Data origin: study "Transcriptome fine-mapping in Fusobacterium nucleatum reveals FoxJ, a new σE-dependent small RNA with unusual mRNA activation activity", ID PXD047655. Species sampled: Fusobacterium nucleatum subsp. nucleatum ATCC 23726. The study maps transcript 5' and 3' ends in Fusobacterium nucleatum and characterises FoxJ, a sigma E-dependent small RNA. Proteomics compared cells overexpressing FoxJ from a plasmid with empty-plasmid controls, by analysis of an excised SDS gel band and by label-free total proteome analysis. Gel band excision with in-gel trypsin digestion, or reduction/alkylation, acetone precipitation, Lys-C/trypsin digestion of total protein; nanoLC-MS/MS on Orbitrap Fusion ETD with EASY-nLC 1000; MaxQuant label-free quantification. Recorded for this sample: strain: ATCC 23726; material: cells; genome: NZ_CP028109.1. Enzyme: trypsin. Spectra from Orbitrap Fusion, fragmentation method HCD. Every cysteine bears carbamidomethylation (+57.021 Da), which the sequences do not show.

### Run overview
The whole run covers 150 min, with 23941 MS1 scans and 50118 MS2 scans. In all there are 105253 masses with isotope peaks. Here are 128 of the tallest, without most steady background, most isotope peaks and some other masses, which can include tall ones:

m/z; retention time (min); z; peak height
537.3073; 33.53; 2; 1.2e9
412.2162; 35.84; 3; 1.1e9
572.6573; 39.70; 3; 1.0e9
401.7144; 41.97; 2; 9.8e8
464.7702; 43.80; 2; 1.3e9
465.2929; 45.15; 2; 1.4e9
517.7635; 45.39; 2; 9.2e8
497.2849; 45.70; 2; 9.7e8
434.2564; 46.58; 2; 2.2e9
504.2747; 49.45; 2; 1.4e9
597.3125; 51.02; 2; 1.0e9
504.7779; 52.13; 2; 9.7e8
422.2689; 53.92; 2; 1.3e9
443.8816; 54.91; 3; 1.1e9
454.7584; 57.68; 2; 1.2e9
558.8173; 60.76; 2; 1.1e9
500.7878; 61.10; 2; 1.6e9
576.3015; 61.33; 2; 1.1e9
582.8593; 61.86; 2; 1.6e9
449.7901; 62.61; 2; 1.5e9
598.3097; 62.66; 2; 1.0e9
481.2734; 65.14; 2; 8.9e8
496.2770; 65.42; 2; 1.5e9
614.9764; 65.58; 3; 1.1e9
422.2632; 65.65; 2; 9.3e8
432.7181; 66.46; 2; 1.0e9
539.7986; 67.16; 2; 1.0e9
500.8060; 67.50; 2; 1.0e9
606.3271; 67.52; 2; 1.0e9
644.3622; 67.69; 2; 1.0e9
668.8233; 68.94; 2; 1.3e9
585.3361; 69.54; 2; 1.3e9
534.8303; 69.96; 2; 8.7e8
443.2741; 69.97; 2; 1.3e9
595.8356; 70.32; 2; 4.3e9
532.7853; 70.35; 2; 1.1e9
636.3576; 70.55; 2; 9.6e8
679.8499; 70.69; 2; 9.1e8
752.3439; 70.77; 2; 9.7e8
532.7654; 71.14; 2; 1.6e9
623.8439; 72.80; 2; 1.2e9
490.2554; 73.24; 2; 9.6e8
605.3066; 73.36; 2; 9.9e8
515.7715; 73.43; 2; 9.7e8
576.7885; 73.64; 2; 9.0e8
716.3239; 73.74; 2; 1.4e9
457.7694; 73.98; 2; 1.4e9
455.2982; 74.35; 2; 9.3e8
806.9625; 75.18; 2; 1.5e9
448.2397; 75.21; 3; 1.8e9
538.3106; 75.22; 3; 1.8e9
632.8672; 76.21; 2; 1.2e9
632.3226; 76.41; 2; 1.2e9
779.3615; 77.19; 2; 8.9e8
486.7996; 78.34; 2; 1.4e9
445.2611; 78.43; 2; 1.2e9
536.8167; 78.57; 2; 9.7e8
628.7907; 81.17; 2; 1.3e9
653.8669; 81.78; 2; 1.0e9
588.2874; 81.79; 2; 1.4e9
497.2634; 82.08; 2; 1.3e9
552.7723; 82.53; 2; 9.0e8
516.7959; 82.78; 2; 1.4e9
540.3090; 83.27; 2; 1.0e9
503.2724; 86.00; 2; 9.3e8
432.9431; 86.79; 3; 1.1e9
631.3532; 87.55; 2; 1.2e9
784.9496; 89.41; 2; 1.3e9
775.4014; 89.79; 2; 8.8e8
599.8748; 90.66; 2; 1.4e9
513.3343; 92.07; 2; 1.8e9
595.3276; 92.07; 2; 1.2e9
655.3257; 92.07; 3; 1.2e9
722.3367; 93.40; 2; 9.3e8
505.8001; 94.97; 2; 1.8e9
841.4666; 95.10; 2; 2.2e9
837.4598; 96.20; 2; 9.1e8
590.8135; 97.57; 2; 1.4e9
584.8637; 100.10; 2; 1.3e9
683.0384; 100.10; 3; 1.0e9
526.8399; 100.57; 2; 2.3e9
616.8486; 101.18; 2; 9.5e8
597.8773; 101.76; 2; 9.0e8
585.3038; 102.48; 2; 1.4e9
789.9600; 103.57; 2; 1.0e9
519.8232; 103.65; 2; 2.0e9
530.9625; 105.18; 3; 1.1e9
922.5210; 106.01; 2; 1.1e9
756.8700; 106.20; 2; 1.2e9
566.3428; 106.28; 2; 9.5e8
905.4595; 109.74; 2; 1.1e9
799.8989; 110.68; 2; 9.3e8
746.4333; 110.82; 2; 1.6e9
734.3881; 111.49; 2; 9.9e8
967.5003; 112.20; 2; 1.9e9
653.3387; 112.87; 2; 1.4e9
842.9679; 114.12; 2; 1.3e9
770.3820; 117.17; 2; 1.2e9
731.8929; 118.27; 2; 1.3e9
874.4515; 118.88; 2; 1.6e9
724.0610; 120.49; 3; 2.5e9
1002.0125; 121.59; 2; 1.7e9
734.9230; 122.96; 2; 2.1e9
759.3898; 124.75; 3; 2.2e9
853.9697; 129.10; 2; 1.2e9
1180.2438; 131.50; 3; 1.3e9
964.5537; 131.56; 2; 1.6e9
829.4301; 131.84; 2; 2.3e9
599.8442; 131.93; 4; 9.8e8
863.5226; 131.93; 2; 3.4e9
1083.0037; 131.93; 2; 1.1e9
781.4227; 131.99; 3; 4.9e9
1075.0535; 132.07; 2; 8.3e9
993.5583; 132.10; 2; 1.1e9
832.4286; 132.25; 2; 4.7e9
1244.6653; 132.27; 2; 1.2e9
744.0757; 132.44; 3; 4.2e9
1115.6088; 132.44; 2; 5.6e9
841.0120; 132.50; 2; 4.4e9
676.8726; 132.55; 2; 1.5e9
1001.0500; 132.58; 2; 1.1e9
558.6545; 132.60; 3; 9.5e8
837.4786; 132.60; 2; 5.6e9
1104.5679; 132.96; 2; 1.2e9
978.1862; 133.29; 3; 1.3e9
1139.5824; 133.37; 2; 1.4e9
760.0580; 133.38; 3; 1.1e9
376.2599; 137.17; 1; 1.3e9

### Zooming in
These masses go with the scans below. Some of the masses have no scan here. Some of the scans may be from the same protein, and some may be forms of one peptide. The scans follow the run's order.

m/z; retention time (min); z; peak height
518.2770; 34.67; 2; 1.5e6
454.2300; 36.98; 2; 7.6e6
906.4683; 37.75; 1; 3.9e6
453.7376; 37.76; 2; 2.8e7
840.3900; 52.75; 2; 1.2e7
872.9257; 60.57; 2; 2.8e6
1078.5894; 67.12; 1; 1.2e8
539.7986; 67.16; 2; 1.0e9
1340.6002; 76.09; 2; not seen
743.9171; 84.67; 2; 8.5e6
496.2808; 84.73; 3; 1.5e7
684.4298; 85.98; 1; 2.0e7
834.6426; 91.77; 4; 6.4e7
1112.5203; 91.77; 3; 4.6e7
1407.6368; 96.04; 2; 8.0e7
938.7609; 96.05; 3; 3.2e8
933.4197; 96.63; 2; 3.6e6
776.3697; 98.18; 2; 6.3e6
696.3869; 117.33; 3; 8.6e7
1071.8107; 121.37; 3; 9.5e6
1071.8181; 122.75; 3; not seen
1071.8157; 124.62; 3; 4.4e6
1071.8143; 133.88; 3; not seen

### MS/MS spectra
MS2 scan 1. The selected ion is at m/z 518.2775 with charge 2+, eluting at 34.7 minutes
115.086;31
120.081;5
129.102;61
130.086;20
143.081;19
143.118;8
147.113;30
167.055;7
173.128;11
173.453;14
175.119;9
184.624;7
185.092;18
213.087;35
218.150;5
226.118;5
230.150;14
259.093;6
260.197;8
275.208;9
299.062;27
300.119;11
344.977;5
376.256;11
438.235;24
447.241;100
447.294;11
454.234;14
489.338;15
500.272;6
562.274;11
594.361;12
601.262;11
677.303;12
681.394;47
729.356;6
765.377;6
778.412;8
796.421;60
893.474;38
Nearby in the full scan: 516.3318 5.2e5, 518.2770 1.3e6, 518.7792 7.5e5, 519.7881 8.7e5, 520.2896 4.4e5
Suggested sequence: AAPN(deam)SFATKK, 99%
Source protein: Pyruvate synthase (nifJ, D5RD18)
Ion assignments:
a2 115.086
imm(F) 120.081
y1-H2O 129.102
y1-NH3 130.086
b2 143.081
y1 147.113
internal PN(deam)-CO 185.092
internal PN(deam) 213.087
internal TK 230.150
y2 275.208
internal PN(deam)S 300.119
y3 376.256
y8-H2O^2 438.235
y8^2 447.241
y4 447.294
y5 594.361
y6 681.394
y7-H2O 778.412
y7 796.421
y8 893.474

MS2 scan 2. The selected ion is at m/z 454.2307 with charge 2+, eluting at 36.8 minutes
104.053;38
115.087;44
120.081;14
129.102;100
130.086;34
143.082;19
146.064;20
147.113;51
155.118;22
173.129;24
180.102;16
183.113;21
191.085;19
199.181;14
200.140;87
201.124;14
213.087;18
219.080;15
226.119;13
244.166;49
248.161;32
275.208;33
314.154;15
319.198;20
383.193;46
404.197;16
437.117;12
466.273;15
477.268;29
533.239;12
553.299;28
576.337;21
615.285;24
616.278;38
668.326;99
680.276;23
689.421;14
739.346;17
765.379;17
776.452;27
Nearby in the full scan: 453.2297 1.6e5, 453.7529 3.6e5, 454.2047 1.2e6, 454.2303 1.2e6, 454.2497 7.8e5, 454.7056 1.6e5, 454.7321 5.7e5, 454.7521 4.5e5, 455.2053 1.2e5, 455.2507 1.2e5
Compared with scan 1, the neutral mass is about 128.09 Da lighter. Recurring here: that scan's b2 and y1. Moved by the same mass: scan 1's y3 to 248.161 (y2 here), y4 to 319.198 (y3 here), y6 to 553.299 (y5 here), y7 to 668.326 (y6 here), y8 to 765.379 (y7 here).
Suggested sequence: AAPN(deam)SFATK, 99%
Source protein: Pyruvate synthase (nifJ, D5RD18)
Ion assignments:
a2 115.087
imm(F) 120.081
y1-H2O 129.102
y1-NH3 130.086
b2 143.082
y1 147.113
y2 248.161
y3 319.198
y7^2 383.193
y5 553.299
y6 668.326
y7 765.379

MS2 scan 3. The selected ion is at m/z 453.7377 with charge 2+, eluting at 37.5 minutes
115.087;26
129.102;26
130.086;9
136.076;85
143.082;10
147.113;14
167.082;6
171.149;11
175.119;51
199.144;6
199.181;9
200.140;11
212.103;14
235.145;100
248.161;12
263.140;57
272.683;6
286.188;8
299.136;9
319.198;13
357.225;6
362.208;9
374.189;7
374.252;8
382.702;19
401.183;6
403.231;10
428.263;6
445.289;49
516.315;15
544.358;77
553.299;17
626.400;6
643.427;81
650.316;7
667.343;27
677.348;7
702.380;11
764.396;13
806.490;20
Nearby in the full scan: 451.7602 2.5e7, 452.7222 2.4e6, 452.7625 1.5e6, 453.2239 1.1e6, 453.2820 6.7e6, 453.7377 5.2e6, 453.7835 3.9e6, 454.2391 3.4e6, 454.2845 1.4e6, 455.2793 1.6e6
Against scan 2, this peptide measures about 0.99 Da lighter. Recurring here: that scan's b2, y1, y2, y3 and y5. Moved by the same mass, divided by the ion's charge: that scan's y6 to 667.343, y7 to 764.396, y7^2 to 382.702.
Suggested sequence: AAPNSFATK, 99%
Source protein: Pyruvate synthase (nifJ, D5RD18)
Ion assignments:
a2 115.087
y1-H2O 129.102
y1-NH3 130.086
b2 143.082
y1 147.113
y2 248.161
y3 319.198
y7-NH3^2 374.189
y7^2 382.702
y5 553.299
y6-NH3 650.316
y6 667.343
y7 764.396
Likely also present: VYVVAAKR/2 at m/z 453.28, with y1 175.119, b2 263.140, b3 362.208, y3 374.252, y4 445.289, y5 544.358, y6 643.427, y7 806.490

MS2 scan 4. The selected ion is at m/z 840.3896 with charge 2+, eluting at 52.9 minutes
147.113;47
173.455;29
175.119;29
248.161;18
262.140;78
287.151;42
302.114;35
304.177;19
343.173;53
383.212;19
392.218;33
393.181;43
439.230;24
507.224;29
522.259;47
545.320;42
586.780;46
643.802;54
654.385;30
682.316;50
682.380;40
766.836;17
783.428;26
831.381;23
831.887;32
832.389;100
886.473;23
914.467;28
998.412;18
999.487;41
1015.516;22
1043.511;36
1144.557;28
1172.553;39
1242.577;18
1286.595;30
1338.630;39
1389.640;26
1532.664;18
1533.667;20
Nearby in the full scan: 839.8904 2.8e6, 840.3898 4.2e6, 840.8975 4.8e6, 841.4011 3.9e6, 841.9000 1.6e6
Suggested sequence: FRIQHTMEENMDK at M+1, 99%
Source protein: Pyruvate synthase (nifJ, D5RD18)
Ion assignments:
y1 147.113
y2 262.140
b2-NH3 287.151
b2 304.177
b6-H2O^2 383.212
b6^2 392.218
y3 393.181
y4 507.224
b8^2 522.259
b4 545.320
b9^2 586.780
b10^2 643.802
a5 654.385
b5 682.380
b12^2 766.836
b6 783.428
precursor-NH3^2 831.381
precursor-NH3^2 iso1 831.887
a7 886.473
b7 914.467
a8 1015.516
b8 1043.511
a9 1144.557
b9 1172.553
b10 1286.595
b12 1532.664
b12 iso1 1533.667

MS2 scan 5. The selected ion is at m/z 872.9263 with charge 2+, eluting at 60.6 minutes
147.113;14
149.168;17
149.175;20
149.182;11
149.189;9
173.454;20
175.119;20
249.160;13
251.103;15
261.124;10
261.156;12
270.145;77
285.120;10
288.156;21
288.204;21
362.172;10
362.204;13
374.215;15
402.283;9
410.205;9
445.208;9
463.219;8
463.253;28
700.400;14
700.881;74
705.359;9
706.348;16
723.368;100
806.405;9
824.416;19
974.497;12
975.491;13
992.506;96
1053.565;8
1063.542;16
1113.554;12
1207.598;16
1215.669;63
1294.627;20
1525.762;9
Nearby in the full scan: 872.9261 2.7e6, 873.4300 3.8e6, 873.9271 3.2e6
Suggested sequence: SSIYSGSAPATPYTTNK, 99%
Source protein: Pyruvate synthase (nifJ, D5RD18)
Ion assignments:
y1 147.113
internal YS 251.103
internal PY 261.124
y2 261.156
b3-H2O 270.145
b3 288.156
internal TPY 362.172
y3 362.204
internal TPYT 463.219
y4 463.253
y6-H2O 705.359
y6-NH3 706.348
y6 723.368
y7-H2O 806.405
y7 824.416
y9-H2O 974.497
y9 992.506
y10 1063.542
y12 1207.598
y13 1294.627

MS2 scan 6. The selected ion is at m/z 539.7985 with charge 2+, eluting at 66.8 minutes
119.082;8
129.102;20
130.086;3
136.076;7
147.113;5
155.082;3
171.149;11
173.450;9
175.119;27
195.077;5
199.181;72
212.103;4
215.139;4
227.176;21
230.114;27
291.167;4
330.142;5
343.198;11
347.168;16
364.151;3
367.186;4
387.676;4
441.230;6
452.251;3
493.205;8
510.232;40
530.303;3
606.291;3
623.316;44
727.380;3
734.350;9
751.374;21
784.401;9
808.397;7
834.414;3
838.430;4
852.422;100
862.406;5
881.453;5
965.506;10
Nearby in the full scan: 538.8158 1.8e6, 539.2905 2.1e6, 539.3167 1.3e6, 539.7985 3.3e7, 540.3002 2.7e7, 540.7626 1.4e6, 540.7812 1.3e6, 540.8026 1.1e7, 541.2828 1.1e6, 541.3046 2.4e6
Suggested sequence: LITQLYGDR, 99%
Source protein: Pyruvate synthase (nifJ, D5RD18)
Ion assignments:
imm(Y) 136.076
y1 175.119
a2 199.181
internal TQ-H2O 212.103
internal IT 215.139
b2 227.176
internal TQ 230.114
y3-NH3 330.142
internal ITQ 343.198
y3 347.168
y6-H2O^2 367.186
y4-NH3 493.205
y4 510.232
y5-NH3 606.291
y5 623.316
y6-NH3 734.350
y6 751.374
y7-H2O 834.414
y7 852.422
y8 965.506
Likely also present: VVPGFQYAAK/2 at m/z 540.30, with y1 147.113, y4 452.251, y6 727.380, y7 784.401, y8 881.453

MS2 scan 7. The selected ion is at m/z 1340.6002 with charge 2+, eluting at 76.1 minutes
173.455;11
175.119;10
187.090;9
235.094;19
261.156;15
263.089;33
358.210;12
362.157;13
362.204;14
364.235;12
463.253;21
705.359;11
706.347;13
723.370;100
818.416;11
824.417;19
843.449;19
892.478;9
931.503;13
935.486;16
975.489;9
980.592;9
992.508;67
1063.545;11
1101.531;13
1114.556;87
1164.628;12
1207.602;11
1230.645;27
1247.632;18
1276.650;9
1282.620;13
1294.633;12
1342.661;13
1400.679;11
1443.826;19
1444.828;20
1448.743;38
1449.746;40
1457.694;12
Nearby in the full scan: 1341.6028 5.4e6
Relative to scan 5, this peptide measures about 935.35 Da heavier. Recurring here: that scan's y3, y4, y6, y7, y9, y10, y12 and y13.
Suggested sequence: MMVANATGCSSIYSGSAPATPYTTNK, 90%
Source protein: Pyruvate synthase (nifJ, D5RD18)
Ion assignments:
a2 235.094
y2 261.156
b2 263.089
b3 362.157
y3 362.204
y4 463.253
y6-H2O 705.359
y6-NH3 706.347
y6 723.370
y7 824.417
y9-NH3 975.489
y9 992.508
y10 1063.545
y12 1207.602
y13 1294.633
y14 1457.694

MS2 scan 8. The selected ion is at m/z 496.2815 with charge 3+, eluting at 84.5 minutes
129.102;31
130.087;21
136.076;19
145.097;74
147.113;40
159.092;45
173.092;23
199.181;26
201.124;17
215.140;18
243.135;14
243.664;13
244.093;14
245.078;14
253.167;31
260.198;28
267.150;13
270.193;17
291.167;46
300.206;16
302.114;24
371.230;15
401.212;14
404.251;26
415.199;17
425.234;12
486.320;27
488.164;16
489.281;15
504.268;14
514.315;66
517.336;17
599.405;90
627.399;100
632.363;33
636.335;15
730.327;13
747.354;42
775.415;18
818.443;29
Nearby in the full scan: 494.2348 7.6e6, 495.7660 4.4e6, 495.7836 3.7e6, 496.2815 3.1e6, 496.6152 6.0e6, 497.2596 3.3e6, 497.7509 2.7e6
Suggested sequence: IRPFLINEDELK, 99%
Source protein: Pyruvate synthase (nifJ, D5RD18)
Ion assignments:
y1-H2O 129.102
y1-NH3 130.087
y1 147.113
b2-NH3 253.167
y2 260.198
b2 270.193
y3-H2O 371.230
a4 486.320
internal NEDE 488.164
y4 504.268
b4 514.315
a5 599.405
b5 627.399
y6-NH3 730.327
y6 747.354

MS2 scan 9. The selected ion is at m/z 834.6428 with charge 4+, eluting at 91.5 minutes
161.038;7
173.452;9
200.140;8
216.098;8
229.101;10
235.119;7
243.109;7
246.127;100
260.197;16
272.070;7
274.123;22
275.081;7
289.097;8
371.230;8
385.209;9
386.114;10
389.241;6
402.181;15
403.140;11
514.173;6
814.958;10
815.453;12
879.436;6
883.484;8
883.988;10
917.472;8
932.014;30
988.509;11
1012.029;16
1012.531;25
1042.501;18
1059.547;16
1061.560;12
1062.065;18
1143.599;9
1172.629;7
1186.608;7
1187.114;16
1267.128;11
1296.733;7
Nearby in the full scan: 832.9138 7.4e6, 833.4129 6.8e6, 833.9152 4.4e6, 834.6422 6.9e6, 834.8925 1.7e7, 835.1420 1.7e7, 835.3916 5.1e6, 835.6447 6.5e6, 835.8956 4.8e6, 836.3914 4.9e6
Suggested sequence: CIQCNQCSYVCPHAAIRPFLINEDELK, 90%
Source protein: Pyruvate synthase (nifJ, D5RD18)
Ion assignments:
internal PH 235.119
internal NQ 243.109
a2 246.127
y2 260.197
b2 274.123
internal CN 275.081
internal QC 289.097
y3-H2O 371.230
y3 389.241
b3 402.181
internal QCN 403.140
y14^2 814.958
y14^2 iso1 815.453
y15^2 883.484
y15^2 iso1 883.988
y16^2 932.014
y17^2 1012.029
y17^2 iso1 1012.531
y18^2 1061.560
y18^2 iso1 1062.065
y20^2 1186.608
y20^2 iso1 1187.114

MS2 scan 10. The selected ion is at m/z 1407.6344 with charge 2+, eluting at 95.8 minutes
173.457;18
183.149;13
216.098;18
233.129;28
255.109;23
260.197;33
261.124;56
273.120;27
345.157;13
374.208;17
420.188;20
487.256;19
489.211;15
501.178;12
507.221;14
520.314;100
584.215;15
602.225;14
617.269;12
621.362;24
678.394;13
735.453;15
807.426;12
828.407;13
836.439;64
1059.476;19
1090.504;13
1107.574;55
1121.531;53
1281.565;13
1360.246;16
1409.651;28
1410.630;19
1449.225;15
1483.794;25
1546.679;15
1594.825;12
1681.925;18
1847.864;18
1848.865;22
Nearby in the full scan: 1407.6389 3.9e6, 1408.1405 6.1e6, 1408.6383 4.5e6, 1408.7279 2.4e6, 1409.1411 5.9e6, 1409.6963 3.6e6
Suggested sequence: GSQFSQPLFEFHGACPGCGETPYIK, 90%
Source protein: Pyruvate synthase (nifJ, D5RD18)
Ion assignments:
b3-H2O 255.109
y2 260.197
b3 273.120
internal PYI 374.208
b4 420.188
internal PLFE 487.256
b5-H2O 489.211
internal PGCGE 501.178
b5 507.221
y4 520.314
internal PGCGET 602.225
b6-H2O 617.269
y5 621.362
y7 807.426
y19^2 1090.504
b10 1121.531
y11 1281.565
y14 1546.679

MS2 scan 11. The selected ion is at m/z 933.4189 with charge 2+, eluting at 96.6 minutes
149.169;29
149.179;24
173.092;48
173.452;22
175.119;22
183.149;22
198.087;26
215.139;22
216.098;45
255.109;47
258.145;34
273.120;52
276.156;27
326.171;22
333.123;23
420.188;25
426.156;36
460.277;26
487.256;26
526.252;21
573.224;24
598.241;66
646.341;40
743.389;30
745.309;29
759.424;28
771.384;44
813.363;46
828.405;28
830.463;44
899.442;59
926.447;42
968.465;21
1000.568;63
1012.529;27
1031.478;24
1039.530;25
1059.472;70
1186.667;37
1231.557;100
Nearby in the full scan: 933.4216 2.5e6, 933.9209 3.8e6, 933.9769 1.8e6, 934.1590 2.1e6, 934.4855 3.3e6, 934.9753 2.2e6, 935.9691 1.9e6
Against scan 10, this peptide measures about 948.43 Da lighter. Recurring here: that scan's b3 and b4. Shifted by that mass: that scan's y14 to 598.241 (y6 here).
Suggested sequence: GSQFSQPLFEFHGACPG, 90%
Source protein: Pyruvate synthase (nifJ, D5RD18)
Ion assignments:
y2 173.092
b3-H2O 255.109
b3 273.120
y3 333.123
b4 420.188
internal HGAC 426.156
internal PLFE 487.256
y6 598.241
y7 745.309
internal PLFEFH 771.384
y11 1231.557

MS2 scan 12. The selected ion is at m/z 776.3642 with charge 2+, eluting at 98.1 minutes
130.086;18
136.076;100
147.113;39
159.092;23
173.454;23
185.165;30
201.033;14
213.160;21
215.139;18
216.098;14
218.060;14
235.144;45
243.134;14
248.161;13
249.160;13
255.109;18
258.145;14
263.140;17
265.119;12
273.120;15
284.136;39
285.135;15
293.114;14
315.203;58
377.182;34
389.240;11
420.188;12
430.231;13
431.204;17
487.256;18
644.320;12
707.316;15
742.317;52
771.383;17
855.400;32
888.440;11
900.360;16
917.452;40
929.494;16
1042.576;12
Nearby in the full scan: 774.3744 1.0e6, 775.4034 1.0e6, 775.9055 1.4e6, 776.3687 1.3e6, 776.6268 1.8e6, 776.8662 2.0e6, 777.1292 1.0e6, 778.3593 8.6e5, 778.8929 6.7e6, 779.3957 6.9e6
Compared with scan 11, the neutral mass is about 314.11 Da lighter. Shared peaks include scan 11's b3 and b4. Moved by the same mass: that scan's y6 to 284.136 (y3 here), y7 to 431.204 (y4 here), y11 to 917.452 (y8 here).
Suggested sequence: GSQFSQPLFEFHGA, 90%
Source protein: Pyruvate synthase (nifJ, D5RD18)
Ion assignments:
b3-H2O 255.109
b3 273.120
y3 284.136
b4 420.188
y4 431.204
y6 707.316
y8 917.452

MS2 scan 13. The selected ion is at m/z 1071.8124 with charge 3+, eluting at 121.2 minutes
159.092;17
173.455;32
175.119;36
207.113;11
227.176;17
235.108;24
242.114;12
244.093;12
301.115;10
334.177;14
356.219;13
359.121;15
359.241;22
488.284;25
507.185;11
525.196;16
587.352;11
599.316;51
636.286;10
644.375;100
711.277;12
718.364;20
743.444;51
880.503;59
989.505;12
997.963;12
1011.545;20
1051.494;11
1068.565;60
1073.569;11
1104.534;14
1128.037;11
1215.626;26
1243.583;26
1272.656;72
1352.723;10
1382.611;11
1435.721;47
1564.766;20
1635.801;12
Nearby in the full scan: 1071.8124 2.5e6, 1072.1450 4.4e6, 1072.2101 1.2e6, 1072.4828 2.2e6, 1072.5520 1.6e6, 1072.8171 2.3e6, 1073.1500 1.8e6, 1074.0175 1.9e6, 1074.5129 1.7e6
Suggested sequence: NGEGPSWGSSLFEDN(deam)AEYGFGMHVGVEALR, 65%; or N(deam)GEGPSWGSSLFEDNAEYGFGMHVGVEALR, 25%
The doubt is over which residue is modified.
Source protein: Pyruvate synthase (nifJ, D5RD18)
Ion assignments, taking the likeliest candidate:
imm(W) 159.092
y1 175.119
internal GPS 242.114
internal GEG 244.093
b3 301.115
y3 359.241
y4 488.284
b6-NH3 525.196
y5 587.352
y11-H2O^2 599.316
y6 644.375
b7-NH3 711.277
y13^2 718.364
y7 743.444
y8 880.503
y9 1011.545
y10 1068.565
y20^2 1128.037
y11 1215.626
y23^2 1243.583
y12 1272.656
y13 1435.721
y14 1564.766
y15 1635.801

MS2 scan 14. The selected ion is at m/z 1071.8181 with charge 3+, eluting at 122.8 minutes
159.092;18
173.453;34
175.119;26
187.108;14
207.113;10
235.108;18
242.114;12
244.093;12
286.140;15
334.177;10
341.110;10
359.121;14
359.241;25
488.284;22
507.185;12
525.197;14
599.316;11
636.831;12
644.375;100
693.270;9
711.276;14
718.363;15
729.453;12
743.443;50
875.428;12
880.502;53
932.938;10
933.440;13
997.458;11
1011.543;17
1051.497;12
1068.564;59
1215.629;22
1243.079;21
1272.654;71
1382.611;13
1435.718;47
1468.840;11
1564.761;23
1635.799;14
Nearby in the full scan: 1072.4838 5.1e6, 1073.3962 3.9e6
Suggested sequence: N(deam)GEGPSWGSSLFEDNAEYGFGMHVGVEALR, 95%
Source protein: Pyruvate synthase (nifJ, D5RD18)
Ion assignments:
imm(W) 159.092
y1 175.119
internal GPS 242.114
internal GEG 244.093
internal GVE 286.140
b4-H2O 341.110
b4 359.121
y3 359.241
y4 488.284
b6-H2O 525.197
y11-H2O^2 599.316
y12^2 636.831
y6 644.375
b7-H2O 711.276
y13^2 718.363
y7 743.443
y16^2 875.428
y8 880.502
y17^2 932.938
y17^2 iso1 933.440
y18^2 997.458
y9 1011.543
y10 1068.564
y11 1215.629
y23^2 1243.079
y12 1272.654
y13 1435.718
y14 1564.761
y15 1635.799

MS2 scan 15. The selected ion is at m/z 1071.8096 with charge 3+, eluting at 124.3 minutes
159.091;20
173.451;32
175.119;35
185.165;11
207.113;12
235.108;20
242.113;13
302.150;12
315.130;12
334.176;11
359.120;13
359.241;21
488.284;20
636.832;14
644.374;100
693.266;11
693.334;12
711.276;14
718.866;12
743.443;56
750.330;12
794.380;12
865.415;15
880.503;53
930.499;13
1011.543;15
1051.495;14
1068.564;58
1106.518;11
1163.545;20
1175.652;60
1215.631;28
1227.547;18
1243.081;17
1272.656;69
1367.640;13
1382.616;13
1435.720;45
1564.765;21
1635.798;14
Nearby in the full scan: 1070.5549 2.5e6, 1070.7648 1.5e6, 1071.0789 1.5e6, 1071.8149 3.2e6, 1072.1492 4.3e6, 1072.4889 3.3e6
The same precursor as scan 14, but 2 min later. Shared peaks include that scan's y10, y11, y12, y12^2, y13, y14, y15 and y23^2.
Suggested sequence: N(deam)GEGPSWGSSLFEDNAEYGFGMHVGVEALR, 95%
Source protein: Pyruvate synthase (nifJ, D5RD18)
Ion assignments:
imm(W) 159.091
y1 175.119
internal GPS 242.113
internal NAE 315.130
b4 359.120
y3 359.241
y4 488.284
y12^2 636.832
y6 644.374
b7-H2O 711.276
y7 743.443
y8 880.503
y9 1011.543
y10 1068.564
y11 1215.631
y23^2 1243.081
y12 1272.656
y13 1435.720
y14 1564.765
y15 1635.798

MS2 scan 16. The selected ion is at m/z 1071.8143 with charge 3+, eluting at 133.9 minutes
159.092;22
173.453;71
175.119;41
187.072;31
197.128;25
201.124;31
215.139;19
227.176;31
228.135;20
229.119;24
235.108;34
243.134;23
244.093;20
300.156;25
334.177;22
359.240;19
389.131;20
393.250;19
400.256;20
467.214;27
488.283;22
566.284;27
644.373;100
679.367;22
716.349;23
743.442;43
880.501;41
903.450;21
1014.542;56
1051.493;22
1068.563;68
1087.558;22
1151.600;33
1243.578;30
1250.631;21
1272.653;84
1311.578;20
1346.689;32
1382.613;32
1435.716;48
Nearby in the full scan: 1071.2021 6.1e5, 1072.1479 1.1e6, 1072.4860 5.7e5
The same precursor as scan 14, but 11 min later. A modification may sit on another residue here, which would move the fragments between the two sites. The peaks in common include scan 14's y3, y4, y6, y7, y8, y10, y12 and y13.
Suggested sequence: NGEGPSWGSSLFEDN(deam)AEYGFGMHVGVEALR, 50%; or N(deam)GEGPSWGSSLFEDNAEYGFGMHVGVEALR, 25%
The doubt is over which residue is modified.
Source protein: Pyruvate synthase (nifJ, D5RD18), if the peptide is right
Ion assignments, taking the likeliest candidate:
imm(W) 159.092
y1 175.119
internal GEG 244.093
internal VEA 300.156
y3 359.240
y4 488.283
y6 644.373
y7 743.442
y8 880.501
y10 1068.563
y23^2 1243.578
y12 1272.653
y13 1435.716

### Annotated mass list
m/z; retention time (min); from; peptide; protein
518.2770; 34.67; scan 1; AAPN(deam)SFATKK; nifJ
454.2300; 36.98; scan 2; AAPN(deam)SFATK; nifJ
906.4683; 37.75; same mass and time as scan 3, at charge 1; AAPNSFATK; nifJ
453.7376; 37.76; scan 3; AAPNSFATK; nifJ
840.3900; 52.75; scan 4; FRIQHTMEENMDK at M+1; nifJ
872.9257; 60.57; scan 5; SSIYSGSAPATPYTTNK; nifJ
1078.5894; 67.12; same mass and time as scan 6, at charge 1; LITQLYGDR; nifJ
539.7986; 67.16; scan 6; LITQLYGDR; nifJ
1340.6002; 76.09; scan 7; MMVANATGCSSIYSGSAPATPYTTNK; nifJ
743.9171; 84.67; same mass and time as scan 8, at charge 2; IRPFLINEDELK; nifJ
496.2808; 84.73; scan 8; IRPFLINEDELK; nifJ
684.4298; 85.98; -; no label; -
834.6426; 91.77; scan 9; CIQCNQCSYVCPHAAIRPFLINEDELK; nifJ
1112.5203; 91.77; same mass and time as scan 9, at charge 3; CIQCNQCSYVCPHAAIRPFLINEDELK; nifJ
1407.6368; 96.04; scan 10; GSQFSQPLFEFHGACPGCGETPYIK; nifJ
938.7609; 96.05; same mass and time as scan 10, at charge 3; GSQFSQPLFEFHGACPGCGETPYIK; nifJ
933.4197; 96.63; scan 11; GSQFSQPLFEFHGACPG; nifJ
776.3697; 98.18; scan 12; GSQFSQPLFEFHGA; nifJ
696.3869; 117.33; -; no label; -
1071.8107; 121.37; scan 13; NGEGPSWGSSLFEDN(deam)AEYGFGMHVGVEALR (site uncertain); nifJ
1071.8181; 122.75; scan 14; N(deam)GEGPSWGSSLFEDNAEYGFGMHVGVEALR; nifJ
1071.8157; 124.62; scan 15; N(deam)GEGPSWGSSLFEDNAEYGFGMHVGVEALR; nifJ
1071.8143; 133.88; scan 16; NGEGPSWGSSLFEDN(deam)AEYGFGMHVGVEALR (uncertain); nifJ, if the peptide is right

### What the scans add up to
- Scans 1, 2, 3, 4, 5, 6, 7, 8, 9, 10, 11, 12, 13, 14 and 15: 12 peptides of Pyruvate synthase (nifJ, D5RD18). These scans cover residues 699-735 and 808-910 of its 1188 residues. Scan 16 may belong here too.